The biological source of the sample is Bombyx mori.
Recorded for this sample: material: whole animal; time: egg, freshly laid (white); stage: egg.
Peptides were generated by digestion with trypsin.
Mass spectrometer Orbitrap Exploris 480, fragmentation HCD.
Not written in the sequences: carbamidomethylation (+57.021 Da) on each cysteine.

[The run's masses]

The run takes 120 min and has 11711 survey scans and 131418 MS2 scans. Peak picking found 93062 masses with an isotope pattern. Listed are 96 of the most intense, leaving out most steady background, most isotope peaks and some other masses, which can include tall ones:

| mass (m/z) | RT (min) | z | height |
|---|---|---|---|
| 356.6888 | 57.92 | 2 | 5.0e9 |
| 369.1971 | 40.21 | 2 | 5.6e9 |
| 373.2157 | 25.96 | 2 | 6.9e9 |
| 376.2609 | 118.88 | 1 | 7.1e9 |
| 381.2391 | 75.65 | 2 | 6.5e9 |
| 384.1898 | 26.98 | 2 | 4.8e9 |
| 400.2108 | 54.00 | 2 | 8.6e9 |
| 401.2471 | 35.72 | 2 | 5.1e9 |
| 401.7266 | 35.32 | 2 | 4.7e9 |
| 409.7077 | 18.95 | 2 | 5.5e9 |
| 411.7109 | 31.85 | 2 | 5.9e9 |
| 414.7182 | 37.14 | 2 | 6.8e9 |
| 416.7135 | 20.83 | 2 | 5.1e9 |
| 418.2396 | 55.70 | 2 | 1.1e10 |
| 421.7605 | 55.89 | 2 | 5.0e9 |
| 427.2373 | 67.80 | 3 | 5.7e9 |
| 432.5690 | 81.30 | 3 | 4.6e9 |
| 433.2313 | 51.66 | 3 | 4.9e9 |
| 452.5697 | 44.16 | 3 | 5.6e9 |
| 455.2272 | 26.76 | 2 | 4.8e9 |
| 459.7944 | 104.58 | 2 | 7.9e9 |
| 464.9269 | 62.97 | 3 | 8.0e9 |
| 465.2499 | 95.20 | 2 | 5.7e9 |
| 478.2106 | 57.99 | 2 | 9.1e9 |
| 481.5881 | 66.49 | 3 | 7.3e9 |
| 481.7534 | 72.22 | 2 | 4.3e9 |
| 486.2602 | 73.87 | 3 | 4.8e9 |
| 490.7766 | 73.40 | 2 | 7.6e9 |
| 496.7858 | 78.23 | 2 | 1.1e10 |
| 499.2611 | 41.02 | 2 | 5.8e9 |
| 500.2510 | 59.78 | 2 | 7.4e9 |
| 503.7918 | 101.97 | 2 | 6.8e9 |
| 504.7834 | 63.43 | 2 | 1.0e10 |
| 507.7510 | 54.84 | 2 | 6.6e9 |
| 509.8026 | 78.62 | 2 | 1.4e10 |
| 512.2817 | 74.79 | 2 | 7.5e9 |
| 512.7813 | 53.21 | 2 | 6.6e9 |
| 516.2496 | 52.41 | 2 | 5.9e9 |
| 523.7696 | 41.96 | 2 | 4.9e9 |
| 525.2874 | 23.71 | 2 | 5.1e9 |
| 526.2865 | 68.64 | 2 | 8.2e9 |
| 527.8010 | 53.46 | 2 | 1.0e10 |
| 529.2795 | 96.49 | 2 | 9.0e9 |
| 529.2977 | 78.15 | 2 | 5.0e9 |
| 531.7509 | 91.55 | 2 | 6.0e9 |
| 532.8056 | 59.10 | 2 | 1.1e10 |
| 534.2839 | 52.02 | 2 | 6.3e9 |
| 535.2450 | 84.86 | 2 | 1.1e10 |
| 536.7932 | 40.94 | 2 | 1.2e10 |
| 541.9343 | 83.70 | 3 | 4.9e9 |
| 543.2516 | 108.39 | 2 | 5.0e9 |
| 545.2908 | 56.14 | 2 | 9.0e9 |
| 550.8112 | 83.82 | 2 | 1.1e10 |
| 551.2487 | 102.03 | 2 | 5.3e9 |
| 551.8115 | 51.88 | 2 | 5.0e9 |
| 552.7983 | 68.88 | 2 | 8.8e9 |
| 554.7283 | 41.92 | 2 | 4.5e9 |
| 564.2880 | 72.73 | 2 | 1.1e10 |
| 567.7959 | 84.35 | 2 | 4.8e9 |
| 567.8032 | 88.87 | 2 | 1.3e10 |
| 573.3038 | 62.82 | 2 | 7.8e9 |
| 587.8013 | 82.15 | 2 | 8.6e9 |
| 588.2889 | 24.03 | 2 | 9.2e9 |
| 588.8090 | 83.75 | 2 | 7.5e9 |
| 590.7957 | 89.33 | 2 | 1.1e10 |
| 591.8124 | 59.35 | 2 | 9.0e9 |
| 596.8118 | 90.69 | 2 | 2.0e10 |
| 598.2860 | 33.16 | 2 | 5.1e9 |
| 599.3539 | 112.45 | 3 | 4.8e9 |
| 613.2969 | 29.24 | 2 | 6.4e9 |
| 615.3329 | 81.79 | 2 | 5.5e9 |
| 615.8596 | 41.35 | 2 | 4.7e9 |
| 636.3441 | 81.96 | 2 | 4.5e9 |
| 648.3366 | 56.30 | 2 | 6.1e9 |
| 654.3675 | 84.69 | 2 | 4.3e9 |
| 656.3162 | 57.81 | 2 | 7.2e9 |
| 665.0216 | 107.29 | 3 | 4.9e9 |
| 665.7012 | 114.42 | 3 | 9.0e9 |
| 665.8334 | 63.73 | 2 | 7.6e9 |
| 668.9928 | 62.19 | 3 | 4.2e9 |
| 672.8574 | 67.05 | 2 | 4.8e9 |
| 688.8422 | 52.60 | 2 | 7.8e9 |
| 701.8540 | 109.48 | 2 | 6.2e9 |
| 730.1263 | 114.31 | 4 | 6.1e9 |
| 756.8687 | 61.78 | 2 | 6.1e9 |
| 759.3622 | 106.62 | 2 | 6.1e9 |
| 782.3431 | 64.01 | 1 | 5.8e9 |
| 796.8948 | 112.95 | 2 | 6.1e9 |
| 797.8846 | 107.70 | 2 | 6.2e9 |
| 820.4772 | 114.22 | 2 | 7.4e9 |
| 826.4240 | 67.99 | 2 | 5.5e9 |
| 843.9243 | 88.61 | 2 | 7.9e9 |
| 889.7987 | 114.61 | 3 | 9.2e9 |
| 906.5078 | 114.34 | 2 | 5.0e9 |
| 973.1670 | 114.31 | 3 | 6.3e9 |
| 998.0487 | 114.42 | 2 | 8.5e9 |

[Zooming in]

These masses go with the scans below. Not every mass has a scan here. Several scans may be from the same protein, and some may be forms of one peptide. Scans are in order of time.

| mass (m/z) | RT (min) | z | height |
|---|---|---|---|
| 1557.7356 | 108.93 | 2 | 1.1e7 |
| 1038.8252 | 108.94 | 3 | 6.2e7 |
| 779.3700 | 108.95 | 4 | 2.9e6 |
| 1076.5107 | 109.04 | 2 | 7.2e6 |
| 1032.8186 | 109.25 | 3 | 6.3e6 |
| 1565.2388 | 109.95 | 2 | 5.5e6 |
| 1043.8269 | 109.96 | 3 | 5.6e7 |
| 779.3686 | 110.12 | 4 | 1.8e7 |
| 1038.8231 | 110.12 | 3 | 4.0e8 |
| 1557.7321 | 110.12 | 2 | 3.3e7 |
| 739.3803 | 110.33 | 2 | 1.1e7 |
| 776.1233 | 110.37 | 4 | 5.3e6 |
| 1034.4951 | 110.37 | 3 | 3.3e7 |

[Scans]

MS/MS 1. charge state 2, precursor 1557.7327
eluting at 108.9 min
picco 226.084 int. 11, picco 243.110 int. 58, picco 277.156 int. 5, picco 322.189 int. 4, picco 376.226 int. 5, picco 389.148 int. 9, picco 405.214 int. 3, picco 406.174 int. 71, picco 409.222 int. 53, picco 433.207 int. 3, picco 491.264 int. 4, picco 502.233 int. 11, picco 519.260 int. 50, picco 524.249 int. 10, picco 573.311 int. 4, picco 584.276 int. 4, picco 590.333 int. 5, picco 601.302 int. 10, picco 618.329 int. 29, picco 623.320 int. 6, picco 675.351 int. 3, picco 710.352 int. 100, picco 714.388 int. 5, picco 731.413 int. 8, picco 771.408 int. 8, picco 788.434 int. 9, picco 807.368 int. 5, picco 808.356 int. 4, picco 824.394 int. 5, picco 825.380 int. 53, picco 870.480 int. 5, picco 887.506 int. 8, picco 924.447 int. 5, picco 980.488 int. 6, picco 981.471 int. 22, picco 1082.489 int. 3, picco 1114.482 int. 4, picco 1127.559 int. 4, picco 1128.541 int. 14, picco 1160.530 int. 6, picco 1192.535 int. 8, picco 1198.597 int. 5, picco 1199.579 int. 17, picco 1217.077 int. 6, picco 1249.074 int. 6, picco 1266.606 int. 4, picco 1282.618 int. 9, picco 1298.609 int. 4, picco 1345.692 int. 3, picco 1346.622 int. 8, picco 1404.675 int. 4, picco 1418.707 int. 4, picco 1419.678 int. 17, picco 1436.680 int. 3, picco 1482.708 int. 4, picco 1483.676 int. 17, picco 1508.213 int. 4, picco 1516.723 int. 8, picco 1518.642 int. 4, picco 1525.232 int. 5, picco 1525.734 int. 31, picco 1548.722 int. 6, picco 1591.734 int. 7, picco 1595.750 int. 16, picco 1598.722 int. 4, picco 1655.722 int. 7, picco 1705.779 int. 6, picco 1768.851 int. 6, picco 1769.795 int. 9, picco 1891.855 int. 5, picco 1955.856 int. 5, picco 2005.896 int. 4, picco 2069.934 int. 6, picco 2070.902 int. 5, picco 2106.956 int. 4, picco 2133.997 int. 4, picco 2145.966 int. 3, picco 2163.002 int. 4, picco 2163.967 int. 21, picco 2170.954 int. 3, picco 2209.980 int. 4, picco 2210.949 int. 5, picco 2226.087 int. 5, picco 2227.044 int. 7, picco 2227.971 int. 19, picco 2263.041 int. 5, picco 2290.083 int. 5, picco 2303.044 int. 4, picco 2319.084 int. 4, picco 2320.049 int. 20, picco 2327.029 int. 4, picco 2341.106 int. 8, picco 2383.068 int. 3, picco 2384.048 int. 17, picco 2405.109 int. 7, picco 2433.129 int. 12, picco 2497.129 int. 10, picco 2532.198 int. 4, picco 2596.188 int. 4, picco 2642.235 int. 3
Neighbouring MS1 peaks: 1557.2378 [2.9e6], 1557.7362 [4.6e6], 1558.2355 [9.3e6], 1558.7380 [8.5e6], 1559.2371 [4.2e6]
Peptide call: NQYLVLGVGTNWNGDHM[Oxidation]AFGVN[Deamidated]SVDSFR
Certainty: very high
Protein: Low molecular mass lipoprotein 3 (LP3, Q00802) (or a close relative)
Annotation: 226.084 b2-17, 243.110 b2, 277.156 internal YL, 322.189 y2, 376.226 internal YLV, 389.148 b3-17, 405.214 internal QYL, 406.174 b3, 409.222 y3, 491.264 a4, 502.233 b4-17, 519.260 b4, 524.249 y4, 590.333 a5, 601.302 b5-17, 618.329 b5, 623.320 y5, 710.352 y6, 714.388 b6-17, 731.413 b6, 771.408 b7-17, 788.434 b7, 807.368 y7-18, 808.356 y7-17, 825.380 y7, 870.480 b8-17, 887.506 b8, 924.447 y8, 981.471 y9, 1082.489 y20-64^2, 1114.482 y20^2, 1128.541 y10, 1160.530 y22-64^2, 1192.535 y22^2, 1199.579 y11, 1217.077 y23-64^2, 1249.074 y23^2, 1266.606 y24-64^2, 1282.618 y12-64, 1298.609 y24^2, 1345.692 b12, 1346.622 y12, 1404.675 y26-64^2, 1419.678 y13-64, 1436.680 y26^2, 1483.676 y13, 1525.734 precursor-64^2, 1548.722 precursor-18^2, 1591.734 y15-64, 1655.722 y15, 1705.779 y16-64, 1768.851 b16, 1891.855 y17-64, 1955.856 y17, 2005.896 y18-64, 2133.997 b19, 2163.967 y20-64, 2170.954 y19, 2210.949 y20-17, 2226.087 b21-64, 2227.971 y20, 2263.041 y21-64, 2290.083 b21, 2320.049 y22-64, 2327.029 y21, 2341.106 b22-64, 2384.048 y22, 2405.109 b22, 2433.129 y23-64, 2497.129 y23, 2532.198 y24-64, 2596.188 y24, 2642.235 b25-64

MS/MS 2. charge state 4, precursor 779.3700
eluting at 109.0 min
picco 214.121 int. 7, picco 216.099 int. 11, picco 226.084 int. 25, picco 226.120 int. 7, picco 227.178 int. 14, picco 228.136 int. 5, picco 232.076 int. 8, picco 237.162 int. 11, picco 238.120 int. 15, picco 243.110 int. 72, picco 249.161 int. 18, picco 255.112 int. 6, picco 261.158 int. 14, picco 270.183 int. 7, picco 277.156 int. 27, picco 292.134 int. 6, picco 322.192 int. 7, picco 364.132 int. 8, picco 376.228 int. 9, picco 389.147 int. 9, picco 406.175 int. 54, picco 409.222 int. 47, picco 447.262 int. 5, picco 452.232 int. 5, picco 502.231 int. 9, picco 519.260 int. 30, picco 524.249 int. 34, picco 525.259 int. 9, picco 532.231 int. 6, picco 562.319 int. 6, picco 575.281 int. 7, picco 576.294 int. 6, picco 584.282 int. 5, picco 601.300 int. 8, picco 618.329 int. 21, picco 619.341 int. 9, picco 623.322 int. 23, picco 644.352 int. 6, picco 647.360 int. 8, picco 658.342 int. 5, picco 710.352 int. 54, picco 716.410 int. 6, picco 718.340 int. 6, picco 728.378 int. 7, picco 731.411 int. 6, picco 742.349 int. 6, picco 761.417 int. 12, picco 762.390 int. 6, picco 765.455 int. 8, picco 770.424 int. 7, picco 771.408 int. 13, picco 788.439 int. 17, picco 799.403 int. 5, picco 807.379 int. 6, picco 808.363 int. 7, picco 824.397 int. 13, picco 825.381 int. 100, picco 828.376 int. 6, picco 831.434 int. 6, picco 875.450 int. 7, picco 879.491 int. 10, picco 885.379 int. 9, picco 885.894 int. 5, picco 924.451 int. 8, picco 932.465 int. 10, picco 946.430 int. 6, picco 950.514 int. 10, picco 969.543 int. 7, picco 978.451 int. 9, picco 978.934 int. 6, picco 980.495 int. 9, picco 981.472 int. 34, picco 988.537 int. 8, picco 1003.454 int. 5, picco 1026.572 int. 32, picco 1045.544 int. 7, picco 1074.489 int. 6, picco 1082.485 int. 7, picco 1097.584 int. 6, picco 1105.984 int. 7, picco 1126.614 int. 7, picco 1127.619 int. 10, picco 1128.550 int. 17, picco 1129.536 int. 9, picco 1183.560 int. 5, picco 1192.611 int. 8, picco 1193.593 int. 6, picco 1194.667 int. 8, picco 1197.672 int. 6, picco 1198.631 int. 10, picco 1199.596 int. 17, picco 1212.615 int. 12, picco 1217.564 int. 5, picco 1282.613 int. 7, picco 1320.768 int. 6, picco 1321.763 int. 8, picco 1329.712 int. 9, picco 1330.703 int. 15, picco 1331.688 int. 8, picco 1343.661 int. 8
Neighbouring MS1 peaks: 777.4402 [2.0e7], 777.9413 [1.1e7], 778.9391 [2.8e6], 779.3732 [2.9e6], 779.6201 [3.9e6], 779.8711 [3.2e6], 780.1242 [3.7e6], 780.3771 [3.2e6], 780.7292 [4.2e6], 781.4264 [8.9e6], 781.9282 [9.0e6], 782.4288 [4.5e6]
Same neutral mass as scan 1, in a different charge state and at about the same time. The peaks in common include scan 1's y4, y5, y6, y7, y8, y9, y10 and y11.
Peptide call: NQYLVLGVGTNWNGDHM[Oxidation]AFGVN[Deamidated]SVDSFR
Certainty: moderate
Competing matches: NQYLVLGVGTNWNGDH[Oxidation]MAFGVN[Deamidated]SVDSFR, very low
The peaks do not settle the modification site.
Protein: Low molecular mass lipoprotein 3 (LP3, Q00802) (or a close relative)
Annotation for the leading candidate: 214.121 internal GVG, 216.099 internal TN, 226.084 b2-17, 243.110 b2, 249.161 internal YL-28, 270.183 internal VLG, 277.156 internal YL, 292.134 internal QY, 322.192 y2, 376.228 internal YLV, 389.147 b3-17, 406.175 b3, 409.222 y3, 502.231 b4-17, 519.260 b4, 524.249 y4, 601.300 b5-17, 618.329 b5, 623.322 y5, 710.352 y6, 731.411 b6, 742.349 y13^2, 770.424 b7-18, 771.408 b7-17, 788.439 b7, 807.379 y7-18, 808.363 y7-17, 825.381 y7, 828.376 y15^2, 885.379 y16^2, 924.451 y8, 981.472 y9, 1105.984 y20-17^2, 1128.550 y10, 1199.596 y11, 1282.613 y12-64

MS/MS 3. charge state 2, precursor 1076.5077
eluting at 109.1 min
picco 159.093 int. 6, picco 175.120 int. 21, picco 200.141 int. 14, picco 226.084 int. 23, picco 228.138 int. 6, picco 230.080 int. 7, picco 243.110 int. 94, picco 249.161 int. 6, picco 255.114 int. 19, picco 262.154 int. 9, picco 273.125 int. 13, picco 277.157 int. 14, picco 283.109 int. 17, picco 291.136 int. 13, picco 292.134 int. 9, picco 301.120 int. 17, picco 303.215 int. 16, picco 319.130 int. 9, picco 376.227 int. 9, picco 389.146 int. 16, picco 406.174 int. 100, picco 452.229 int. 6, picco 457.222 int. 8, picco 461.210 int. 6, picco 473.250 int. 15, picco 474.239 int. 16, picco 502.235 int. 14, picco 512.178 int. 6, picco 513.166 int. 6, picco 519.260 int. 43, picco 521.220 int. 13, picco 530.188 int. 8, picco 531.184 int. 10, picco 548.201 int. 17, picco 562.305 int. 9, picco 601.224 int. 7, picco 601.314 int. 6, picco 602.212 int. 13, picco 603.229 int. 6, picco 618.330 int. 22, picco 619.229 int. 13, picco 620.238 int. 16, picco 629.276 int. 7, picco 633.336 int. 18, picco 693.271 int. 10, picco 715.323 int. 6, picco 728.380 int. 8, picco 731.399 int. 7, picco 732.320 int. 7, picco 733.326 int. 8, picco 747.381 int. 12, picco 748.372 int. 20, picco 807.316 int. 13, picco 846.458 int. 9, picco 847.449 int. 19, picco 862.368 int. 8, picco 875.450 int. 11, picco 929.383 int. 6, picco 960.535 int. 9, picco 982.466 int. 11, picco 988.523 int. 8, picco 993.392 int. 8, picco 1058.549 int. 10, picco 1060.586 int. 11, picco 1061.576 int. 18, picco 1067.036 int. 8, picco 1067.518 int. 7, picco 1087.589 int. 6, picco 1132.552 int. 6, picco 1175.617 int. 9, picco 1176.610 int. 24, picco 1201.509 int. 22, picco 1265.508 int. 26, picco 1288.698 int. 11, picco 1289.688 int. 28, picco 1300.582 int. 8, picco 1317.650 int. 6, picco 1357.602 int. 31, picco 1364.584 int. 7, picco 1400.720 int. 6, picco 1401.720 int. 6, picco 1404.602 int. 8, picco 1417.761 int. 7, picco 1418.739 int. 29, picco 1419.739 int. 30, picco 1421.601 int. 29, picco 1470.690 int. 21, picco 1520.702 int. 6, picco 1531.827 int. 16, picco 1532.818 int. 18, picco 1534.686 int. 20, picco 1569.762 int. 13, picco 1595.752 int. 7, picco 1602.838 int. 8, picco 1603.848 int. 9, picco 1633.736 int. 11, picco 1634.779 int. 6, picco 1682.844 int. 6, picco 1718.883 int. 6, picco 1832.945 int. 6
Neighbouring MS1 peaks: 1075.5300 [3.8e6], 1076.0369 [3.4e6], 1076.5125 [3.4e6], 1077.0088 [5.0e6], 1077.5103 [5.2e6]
Compared with scan 1, this peptide measures about 962.45 Da lighter. Recurring here: that scan's b2, b3, b4 and b5. Shifted by that mass: that scan's y13 to 521.220 (y4 here), y15 to 693.271 (y6 here), y17 to 993.392 (y8 here), y20 to 1265.508 (y11 here), y21 to 1364.584 (y12 here).
Peptide call: NQYLVLGVGTNWNGDHM[Oxidation]AF
Certainty: high
Competing matches: NQYLVLGVGTNWNGDH[Oxidation]MAF, very low
The peaks do not settle the modification site.
Protein: Low molecular mass lipoprotein 3 (LP3, Q00802) (or a close relative)
Annotation for the leading candidate: 159.093 W immonium, 226.084 b2-17, 243.110 b2, 376.227 internal YLV, 389.146 b3-17, 406.174 b3, 457.222 y4-64, 502.235 b4-17, 519.260 b4, 521.220 y4, 618.330 b5, 629.276 y6-64, 693.271 y6, 807.316 y7, 993.392 y8, 1201.509 y11-64, 1265.508 y11, 1300.582 y12-64, 1357.602 y13-64, 1364.584 y12, 1421.601 y13, 1470.690 y14-64, 1534.686 y14, 1569.762 y15-64, 1633.736 y15, 1682.844 y16-64

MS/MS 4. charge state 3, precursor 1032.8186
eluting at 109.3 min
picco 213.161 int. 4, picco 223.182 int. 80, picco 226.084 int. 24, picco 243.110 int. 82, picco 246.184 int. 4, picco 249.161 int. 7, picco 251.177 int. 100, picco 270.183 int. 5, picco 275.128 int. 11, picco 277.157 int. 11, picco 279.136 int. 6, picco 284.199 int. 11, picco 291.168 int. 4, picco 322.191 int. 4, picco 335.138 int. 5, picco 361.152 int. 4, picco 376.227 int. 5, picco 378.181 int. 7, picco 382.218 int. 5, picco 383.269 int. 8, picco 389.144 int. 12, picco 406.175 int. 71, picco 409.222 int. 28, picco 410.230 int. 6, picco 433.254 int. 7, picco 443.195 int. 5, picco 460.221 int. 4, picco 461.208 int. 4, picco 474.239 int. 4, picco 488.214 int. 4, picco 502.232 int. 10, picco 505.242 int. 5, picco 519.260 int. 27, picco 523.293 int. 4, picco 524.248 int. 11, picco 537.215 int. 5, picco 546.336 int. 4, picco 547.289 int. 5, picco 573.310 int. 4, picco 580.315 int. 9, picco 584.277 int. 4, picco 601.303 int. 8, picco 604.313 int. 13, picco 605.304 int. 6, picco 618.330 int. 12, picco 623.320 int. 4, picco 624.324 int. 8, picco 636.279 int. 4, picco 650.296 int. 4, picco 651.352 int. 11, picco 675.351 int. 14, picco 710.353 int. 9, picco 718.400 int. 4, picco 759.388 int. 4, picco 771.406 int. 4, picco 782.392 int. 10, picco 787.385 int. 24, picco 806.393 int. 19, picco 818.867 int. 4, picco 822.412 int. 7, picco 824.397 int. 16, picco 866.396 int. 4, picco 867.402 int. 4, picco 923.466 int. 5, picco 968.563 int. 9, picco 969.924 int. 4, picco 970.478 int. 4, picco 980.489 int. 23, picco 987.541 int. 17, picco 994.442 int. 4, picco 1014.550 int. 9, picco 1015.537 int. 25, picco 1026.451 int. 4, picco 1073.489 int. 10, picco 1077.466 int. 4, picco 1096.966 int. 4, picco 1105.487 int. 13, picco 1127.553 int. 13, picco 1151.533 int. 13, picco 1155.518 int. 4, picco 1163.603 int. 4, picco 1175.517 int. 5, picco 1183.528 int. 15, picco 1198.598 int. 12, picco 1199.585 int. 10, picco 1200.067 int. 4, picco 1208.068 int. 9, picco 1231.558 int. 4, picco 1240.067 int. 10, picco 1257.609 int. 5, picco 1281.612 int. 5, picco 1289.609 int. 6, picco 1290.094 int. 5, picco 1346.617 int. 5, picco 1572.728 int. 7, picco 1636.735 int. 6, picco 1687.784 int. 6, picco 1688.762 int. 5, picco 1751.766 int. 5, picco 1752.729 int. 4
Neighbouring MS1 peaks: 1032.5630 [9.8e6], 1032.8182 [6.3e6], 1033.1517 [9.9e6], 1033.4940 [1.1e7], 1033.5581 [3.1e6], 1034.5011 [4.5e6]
Peptide call: NQYLVLGVGTNWN[Ammonia-loss]GDHM[Oxidation]AFGVNSVDSFR
Certainty: low
Competing matches: NQYLVLGVGTN[Ammonia-loss]WNGDHM[Oxidation]AFGVNSVDSFR, very low; NQYLVLGVGTNWN[Ammonia-loss]GDH[Oxidation]MAFGVNSVDSFR, very low
The peaks do not settle the modification site.
Protein: Low molecular mass lipoprotein 3 (LP3, Q00802) (or a close relative), if the peptide is right
Annotation for the leading candidate: 213.161 internal LV, 226.084 b2-17, 243.110 b2, 249.161 internal YL-28, 270.183 internal VLG, 277.157 internal YL, 322.191 y2, 376.227 internal YLV, 378.181 a3, 383.269 internal LVLG, 389.144 b3-17, 406.175 b3, 409.222 y3, 502.232 b4-17, 519.260 b4, 524.248 y4, 601.303 b5-17, 605.304 y5-18, 618.330 b5, 623.320 y5, 710.353 y6, 771.406 b7-17, 806.393 y7-18, 818.867 y15-18^2, 824.397 y7, 867.402 b16-18^2, 923.466 y8, 980.489 y9, 994.442 y18-64^2, 1026.451 y18^2, 1073.489 y20-64^2, 1096.966 y20-17^2, 1105.487 y20^2, 1127.553 y10, 1151.533 y22-64^2, 1183.528 y22^2, 1198.598 y11, 1208.068 y23-64^2, 1231.558 y23-17^2, 1240.067 y23^2, 1257.609 y24-64^2, 1289.609 y24^2, 1636.735 y15-18, 1751.766 y16

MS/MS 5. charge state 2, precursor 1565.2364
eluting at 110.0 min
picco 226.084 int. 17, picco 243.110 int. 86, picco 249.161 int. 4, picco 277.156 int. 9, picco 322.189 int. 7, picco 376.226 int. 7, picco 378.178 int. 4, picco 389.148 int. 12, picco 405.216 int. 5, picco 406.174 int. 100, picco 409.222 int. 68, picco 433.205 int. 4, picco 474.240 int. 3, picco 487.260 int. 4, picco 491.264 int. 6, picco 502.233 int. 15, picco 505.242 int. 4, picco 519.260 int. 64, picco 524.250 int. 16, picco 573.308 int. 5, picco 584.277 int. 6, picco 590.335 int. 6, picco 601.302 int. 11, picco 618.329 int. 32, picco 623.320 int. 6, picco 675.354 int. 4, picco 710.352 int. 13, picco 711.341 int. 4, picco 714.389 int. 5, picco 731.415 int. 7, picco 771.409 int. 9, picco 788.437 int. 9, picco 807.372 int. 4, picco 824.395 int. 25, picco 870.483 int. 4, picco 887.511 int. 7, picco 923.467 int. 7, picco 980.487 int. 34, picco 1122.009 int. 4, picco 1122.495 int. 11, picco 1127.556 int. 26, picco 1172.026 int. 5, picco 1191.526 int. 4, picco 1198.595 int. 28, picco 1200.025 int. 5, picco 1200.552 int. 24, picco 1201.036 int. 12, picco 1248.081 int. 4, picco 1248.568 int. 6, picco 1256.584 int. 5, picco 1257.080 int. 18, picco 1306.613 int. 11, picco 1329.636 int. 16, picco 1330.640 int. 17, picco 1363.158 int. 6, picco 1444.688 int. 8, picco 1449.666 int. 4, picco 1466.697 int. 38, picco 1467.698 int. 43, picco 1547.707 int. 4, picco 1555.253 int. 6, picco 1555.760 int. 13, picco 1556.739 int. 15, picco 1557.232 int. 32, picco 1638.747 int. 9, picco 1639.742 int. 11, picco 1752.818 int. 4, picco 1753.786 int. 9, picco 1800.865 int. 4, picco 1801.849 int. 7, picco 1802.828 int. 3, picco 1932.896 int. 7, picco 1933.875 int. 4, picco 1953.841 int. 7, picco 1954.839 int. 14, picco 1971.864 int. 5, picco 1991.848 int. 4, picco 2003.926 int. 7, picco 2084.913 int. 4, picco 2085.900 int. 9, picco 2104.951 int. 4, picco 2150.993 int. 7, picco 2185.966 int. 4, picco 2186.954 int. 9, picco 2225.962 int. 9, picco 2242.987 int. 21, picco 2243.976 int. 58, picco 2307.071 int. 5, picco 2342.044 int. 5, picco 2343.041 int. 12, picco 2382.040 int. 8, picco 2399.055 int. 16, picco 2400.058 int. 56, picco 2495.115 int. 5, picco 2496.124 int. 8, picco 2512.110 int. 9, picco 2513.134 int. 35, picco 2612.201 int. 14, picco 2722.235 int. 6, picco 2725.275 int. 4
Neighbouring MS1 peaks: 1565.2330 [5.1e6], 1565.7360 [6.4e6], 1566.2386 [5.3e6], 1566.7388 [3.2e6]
Against scan 1, the neutral mass is about 15.01 Da heavier. The peaks in common include that scan's b6, b7, b8, y2, y3, y4, y5 and y6. Moved by the same mass, divided by the ion's charge: scan 1's y19 to 2185.966, y20 to 2242.987, y21 to 2342.044, y22 to 2399.055, y23^2 to 1256.584.
Peptide call: NQYLVLGVGTNW[Dioxidation]NGDHMAFGVNSVDSFR
Certainty: high
Protein: Low molecular mass lipoprotein 3 (LP3, Q00802) (or a close relative)
Annotation: 226.084 b2-17, 243.110 b2, 249.161 internal YL-28, 277.156 internal YL, 322.189 y2, 376.226 internal YLV, 378.178 a3, 389.148 b3-17, 405.216 internal QYL, 406.174 b3, 409.222 y3, 491.264 a4, 502.233 b4-17, 519.260 b4, 524.250 y4, 590.335 a5, 601.302 b5-17, 618.329 b5, 623.320 y5, 710.352 y6, 714.389 b6-17, 731.415 b6, 771.409 b7-17, 788.437 b7, 807.372 y7-17, 824.395 y7, 870.483 b8-17, 887.511 b8, 923.467 y8, 980.487 y9, 1127.556 y10, 1191.526 y22-17^2, 1198.595 y11, 1256.584 y23^2, 1329.636 y12, 1330.640 y12+i, 1449.666 y13-17, 1466.697 y13, 1467.698 y13+i, 1556.739 precursor-17^2, 1557.232 precursor-17^2+i, 1638.747 y15, 1639.742 y15+i, 1953.841 y17-17, 1954.839 y17-17+i, 2084.913 y18, 2085.900 y18+i, 2185.966 y19, 2186.954 y19+i, 2225.962 y20-17, 2242.987 y20, 2342.044 y21, 2343.041 y21+i, 2382.040 y22-17, 2399.055 y22, 2495.115 y23-17, 2496.124 y23-17+i

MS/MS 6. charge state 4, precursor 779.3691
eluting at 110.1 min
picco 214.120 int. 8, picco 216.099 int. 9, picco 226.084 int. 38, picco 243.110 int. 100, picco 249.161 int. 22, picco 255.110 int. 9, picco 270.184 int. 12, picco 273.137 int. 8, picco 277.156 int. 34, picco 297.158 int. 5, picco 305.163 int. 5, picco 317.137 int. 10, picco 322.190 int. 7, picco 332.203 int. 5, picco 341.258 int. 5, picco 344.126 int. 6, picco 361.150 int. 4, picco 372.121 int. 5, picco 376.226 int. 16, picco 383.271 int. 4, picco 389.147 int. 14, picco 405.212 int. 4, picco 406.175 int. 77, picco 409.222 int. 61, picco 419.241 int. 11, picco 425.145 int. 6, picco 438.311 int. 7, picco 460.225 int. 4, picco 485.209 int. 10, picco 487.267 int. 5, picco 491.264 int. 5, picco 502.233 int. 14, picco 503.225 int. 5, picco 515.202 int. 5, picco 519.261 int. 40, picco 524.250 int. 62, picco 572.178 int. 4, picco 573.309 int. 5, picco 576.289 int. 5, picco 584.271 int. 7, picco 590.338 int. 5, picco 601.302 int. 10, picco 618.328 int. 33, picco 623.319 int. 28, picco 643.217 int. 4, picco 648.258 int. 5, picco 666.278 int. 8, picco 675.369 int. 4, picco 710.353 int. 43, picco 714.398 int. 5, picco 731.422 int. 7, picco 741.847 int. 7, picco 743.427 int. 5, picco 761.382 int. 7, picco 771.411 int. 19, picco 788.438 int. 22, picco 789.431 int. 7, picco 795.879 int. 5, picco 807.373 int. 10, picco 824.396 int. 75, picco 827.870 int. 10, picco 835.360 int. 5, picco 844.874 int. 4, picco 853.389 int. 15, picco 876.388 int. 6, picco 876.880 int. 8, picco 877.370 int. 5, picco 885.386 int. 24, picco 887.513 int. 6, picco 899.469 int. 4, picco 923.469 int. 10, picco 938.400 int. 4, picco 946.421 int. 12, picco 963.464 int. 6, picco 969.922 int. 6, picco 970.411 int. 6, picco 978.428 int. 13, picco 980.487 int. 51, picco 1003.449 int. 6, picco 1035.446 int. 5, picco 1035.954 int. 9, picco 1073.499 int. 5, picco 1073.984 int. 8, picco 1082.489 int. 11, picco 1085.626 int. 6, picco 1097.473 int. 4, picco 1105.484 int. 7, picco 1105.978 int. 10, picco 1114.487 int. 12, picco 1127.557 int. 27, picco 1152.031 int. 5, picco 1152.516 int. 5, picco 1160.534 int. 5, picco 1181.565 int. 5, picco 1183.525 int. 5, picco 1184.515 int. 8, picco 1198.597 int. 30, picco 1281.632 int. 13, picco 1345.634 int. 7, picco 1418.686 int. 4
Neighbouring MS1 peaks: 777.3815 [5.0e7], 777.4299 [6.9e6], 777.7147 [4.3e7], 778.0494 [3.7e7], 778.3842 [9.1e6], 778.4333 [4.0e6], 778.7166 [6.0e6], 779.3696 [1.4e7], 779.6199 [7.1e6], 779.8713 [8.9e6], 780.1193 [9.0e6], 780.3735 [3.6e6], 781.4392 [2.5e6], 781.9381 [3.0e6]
Same neutral mass as scan 1, at another charge. A modification may sit on another residue here, which would move the fragments between the two sites. Shared peaks include scan 1's b7, b8, y2, y3, y4, y5, y6 and y20^2.
Peptide call: NQYLVLGVGTNWN[Deamidated]GDHM[Oxidation]AFGVNSVDSFR
Certainty: high
Competing matches: NQYLVLGVGTNWN[Deamidated]GDH[Oxidation]MAFGVNSVDSFR, very low
The peaks do not settle the modification site.
Protein: Low molecular mass lipoprotein 3 (LP3, Q00802) (or a close relative)
Annotation for the leading candidate: 214.120 internal VN, 216.099 internal TN, 226.084 b2-17, 243.110 b2, 249.161 internal YL-28, 270.184 internal VLG, 277.156 internal YL, 305.163 y2-17, 322.190 y2, 376.226 internal YLV, 389.147 b3-17, 406.175 b3, 409.222 y3, 425.145 internal N[Deamidated]GDH, 491.264 a4, 502.233 b4-17, 519.261 b4, 524.250 y4, 590.338 a5, 601.302 b5-17, 618.328 b5, 623.319 y5, 710.353 y6, 741.847 y13^2, 771.411 b7-17, 788.438 b7, 795.879 y15-64^2, 807.373 y7-17, 824.396 y7, 827.870 y15^2, 853.389 y16-64^2, 876.388 y16-18^2, 876.880 y16-17^2, 885.386 y16^2, 887.513 b8, 923.469 y8, 963.464 y9-17, 969.922 y17-17^2, 978.428 y17^2, 980.487 y9, 1003.449 y18-64^2, 1035.446 y18^2, 1035.954 y18^2+i, 1082.489 y20-64^2, 1105.484 y20-18^2, 1105.978 y20-17^2, 1114.487 y20^2, 1127.557 y10, 1181.565 y11-17, 1183.525 y22-18^2, 1198.597 y11, 1281.632 y12-64, 1345.634 y12, 1418.686 y13-64

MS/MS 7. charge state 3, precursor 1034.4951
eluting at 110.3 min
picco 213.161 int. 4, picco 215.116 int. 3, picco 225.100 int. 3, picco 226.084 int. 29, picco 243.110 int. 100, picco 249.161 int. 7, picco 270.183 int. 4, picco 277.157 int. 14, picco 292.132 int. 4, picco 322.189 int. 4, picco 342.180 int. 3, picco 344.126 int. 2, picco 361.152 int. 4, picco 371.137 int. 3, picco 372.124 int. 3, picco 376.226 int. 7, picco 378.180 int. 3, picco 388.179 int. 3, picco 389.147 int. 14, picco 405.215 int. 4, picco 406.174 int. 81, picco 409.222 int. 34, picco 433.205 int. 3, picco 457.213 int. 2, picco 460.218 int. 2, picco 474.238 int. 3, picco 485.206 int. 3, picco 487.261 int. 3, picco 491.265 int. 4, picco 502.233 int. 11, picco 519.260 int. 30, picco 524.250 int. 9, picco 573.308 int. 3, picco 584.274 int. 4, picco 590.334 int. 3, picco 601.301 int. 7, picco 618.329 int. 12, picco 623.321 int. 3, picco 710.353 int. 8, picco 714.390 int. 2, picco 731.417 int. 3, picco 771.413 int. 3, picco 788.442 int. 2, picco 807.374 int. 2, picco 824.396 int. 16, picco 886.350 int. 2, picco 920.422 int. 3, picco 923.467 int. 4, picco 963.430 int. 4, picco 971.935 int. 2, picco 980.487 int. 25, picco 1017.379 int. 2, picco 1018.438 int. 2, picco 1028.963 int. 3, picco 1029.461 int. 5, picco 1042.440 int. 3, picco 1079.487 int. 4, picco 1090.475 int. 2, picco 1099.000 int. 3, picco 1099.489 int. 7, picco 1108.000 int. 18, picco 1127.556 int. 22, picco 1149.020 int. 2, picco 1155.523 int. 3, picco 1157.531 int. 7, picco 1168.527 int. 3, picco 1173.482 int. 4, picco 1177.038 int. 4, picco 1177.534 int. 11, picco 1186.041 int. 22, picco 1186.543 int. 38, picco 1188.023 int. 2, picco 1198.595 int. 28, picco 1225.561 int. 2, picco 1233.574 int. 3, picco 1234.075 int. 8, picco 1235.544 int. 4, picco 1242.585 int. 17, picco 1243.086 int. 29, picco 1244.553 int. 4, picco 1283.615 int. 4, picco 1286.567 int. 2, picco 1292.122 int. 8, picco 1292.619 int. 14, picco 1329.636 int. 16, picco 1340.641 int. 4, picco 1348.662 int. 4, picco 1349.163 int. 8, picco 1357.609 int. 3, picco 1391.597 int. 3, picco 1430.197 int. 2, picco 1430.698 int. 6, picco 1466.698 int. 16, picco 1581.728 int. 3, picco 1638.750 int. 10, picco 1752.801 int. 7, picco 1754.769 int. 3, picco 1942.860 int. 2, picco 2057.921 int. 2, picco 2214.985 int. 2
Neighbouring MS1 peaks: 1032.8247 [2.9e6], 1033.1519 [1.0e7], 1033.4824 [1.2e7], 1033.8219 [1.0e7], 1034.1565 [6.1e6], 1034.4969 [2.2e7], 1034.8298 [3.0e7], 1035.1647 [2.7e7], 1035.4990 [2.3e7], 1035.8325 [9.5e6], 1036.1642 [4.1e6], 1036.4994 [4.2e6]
Relative to scan 5, this peptide measures about 27.99 Da lighter. The peaks in common include that scan's y7, y8, y9, y10, y11, y12, y13 and y15. Shifted by that mass, divided by the ion's charge: scan 5's y20 to 2214.985, y23^2 to 1242.585.
Peptide call: NQYLVLGVGTNW[Trp->Kynurenin]NGDHMAFGVNSVDSFR
Certainty: high
Protein: Low molecular mass lipoprotein 3 (LP3, Q00802) (or a close relative)
Annotation: 213.161 internal LV, 215.116 a2, 225.100 b2-18, 226.084 b2-17, 243.110 b2, 249.161 internal YL-28, 270.183 internal VLG, 277.157 internal YL, 292.132 internal QY, 322.189 y2, 376.226 internal YLV, 378.180 a3, 389.147 b3-17, 405.215 internal QYL, 406.174 b3, 409.222 y3, 491.265 a4, 502.233 b4-17, 519.260 b4, 524.250 y4, 590.334 a5, 601.301 b5-17, 618.329 b5, 623.321 y5, 710.353 y6, 714.390 b6-17, 731.417 b6, 771.413 b7-17, 788.442 b7, 807.374 y7-17, 824.396 y7, 923.467 y8, 963.430 y17-17^2, 971.935 y17^2, 980.487 y9, 1028.963 y18^2, 1029.461 y18^2+i, 1079.487 y19^2, 1099.000 y20-18^2, 1099.489 y20-17^2, 1108.000 y20^2, 1127.556 y10, 1149.020 y21-17^2, 1157.531 y21^2, 1177.038 y22-18^2, 1177.534 y22-17^2, 1186.041 y22^2, 1186.543 y22^2+i, 1198.595 y11, 1233.574 y23-18^2, 1234.075 y23-17^2, 1242.585 y23^2, 1243.086 y23^2+i, 1283.615 y24-17^2, 1292.122 y24^2, 1292.619 y24^2+i, 1329.636 y12, 1348.662 y25^2, 1349.163 y25^2+i, 1430.197 y26^2, 1430.698 y26^2+i, 1466.698 y13, 1581.728 y14, 1638.750 y15, 1752.801 y16, 1942.860 y17, 2214.985 y20

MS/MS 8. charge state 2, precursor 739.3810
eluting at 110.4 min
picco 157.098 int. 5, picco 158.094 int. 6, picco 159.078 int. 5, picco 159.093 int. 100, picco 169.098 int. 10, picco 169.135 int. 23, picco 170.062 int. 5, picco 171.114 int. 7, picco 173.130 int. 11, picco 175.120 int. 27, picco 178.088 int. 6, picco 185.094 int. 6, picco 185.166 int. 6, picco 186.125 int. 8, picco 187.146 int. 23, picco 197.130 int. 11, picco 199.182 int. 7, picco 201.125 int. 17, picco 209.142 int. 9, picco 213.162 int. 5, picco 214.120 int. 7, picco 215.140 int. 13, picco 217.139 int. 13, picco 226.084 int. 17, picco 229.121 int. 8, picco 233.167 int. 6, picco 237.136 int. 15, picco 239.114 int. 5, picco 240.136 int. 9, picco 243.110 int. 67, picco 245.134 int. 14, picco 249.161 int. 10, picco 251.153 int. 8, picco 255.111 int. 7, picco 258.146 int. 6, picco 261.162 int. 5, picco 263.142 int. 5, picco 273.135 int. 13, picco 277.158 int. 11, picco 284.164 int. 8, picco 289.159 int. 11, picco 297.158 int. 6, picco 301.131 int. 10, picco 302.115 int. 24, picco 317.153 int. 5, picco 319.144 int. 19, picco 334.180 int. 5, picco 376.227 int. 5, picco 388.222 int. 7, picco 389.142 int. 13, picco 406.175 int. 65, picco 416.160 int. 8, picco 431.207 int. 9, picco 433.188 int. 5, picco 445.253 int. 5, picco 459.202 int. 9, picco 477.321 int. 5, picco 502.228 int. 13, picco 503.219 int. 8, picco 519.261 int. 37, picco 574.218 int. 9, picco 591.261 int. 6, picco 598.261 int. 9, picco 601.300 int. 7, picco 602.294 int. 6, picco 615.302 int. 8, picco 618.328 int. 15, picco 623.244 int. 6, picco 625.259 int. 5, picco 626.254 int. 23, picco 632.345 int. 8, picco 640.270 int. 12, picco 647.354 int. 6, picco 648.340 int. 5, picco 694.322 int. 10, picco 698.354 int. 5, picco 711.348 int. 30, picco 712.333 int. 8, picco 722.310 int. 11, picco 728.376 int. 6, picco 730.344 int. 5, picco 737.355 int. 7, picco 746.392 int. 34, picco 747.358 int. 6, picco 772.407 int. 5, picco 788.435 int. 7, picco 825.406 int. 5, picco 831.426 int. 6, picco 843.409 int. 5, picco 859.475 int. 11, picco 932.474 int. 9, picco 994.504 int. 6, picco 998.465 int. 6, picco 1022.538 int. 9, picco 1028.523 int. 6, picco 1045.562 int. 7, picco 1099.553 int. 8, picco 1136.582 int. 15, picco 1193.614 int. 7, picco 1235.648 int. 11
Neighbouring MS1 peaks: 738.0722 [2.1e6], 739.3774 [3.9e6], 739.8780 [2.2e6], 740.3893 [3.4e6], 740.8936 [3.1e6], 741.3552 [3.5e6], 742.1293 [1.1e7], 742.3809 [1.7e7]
Compared with scan 3, this peptide measures about 674.25 Da lighter. The peaks in common include scan 3's b2, b3, b4 and b5. Moved by the same mass: that scan's y8 to 319.144 (y2 here), y11 to 591.261 (y5 here), y13 to 747.358 (y7 here).
Peptide call: NQYLVLGVGTNWN
Certainty: very high
Protein: Low molecular mass lipoprotein 3 (LP3, Q00802) (or a close relative)
Annotation: 159.093 W immonium, 214.120 internal GVG, 226.084 b2-17, 240.136 internal VGT-18, 243.110 b2, 258.146 internal VGT, 301.131 y2-18, 302.115 y2-17, 319.144 y2, 376.227 internal YLV, 389.142 b3-17, 406.175 b3, 416.160 y3-17, 433.188 y3, 459.202 internal GTNW, 502.228 b4-17, 519.261 b4, 591.261 y5, 601.300 b5-17, 618.328 b5, 747.358 y7, 788.435 b7, 843.409 y8-17, 1045.562 b10, 1235.648 y11

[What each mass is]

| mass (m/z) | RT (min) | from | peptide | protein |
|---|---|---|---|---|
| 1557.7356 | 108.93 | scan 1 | NQYLVLGVGTNWNGDHM[Oxidation]AFGVN[Deamidated]SVDSFR | LP3 (or a close relative) |
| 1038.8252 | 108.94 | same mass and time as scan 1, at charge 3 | NQYLVLGVGTNWNGDHM[Oxidation]AFGVN[Deamidated]SVDSFR | LP3 (or a close relative) |
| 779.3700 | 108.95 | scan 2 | NQYLVLGVGTNWNGDHM[Oxidation]AFGVN[Deamidated]SVDSFR (site uncertain) | LP3 (or a close relative) |
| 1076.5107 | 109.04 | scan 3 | NQYLVLGVGTNWNGDHM[Oxidation]AF (site uncertain) | LP3 (or a close relative) |
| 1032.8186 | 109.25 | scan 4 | NQYLVLGVGTNWN[Ammonia-loss]GDHM[Oxidation]AFGVNSVDSFR (only a guess) | LP3 (or a close relative), if the peptide is right |
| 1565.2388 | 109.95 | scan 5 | NQYLVLGVGTNW[Dioxidation]NGDHMAFGVNSVDSFR | LP3 (or a close relative) |
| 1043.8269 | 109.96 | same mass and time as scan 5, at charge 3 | NQYLVLGVGTNW[Dioxidation]NGDHMAFGVNSVDSFR | LP3 (or a close relative) |
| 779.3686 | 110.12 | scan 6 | NQYLVLGVGTNWN[Deamidated]GDHM[Oxidation]AFGVNSVDSFR (site uncertain) | LP3 (or a close relative) |
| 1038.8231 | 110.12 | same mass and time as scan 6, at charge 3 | NQYLVLGVGTNWN[Deamidated]GDHM[Oxidation]AFGVNSVDSFR (site uncertain) | LP3 (or a close relative) |
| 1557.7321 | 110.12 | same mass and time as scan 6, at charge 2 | NQYLVLGVGTNWN[Deamidated]GDHM[Oxidation]AFGVNSVDSFR (site uncertain) | LP3 (or a close relative) |
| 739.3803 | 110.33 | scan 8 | NQYLVLGVGTNWN | LP3 (or a close relative) |
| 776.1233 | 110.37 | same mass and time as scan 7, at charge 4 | NQYLVLGVGTNW[Trp->Kynurenin]NGDHMAFGVNSVDSFR | LP3 (or a close relative) |
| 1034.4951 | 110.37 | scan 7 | NQYLVLGVGTNW[Trp->Kynurenin]NGDHMAFGVNSVDSFR | LP3 (or a close relative) |

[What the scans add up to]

- Scans 1, 2, 3, 5, 6, 7 and 8: 3 peptides of Low molecular mass lipoprotein 3 (LP3, Q00802). These scans cover residues 167-194 of its 256 residues. Each could also come from a close relative. Scan 4 may belong here too.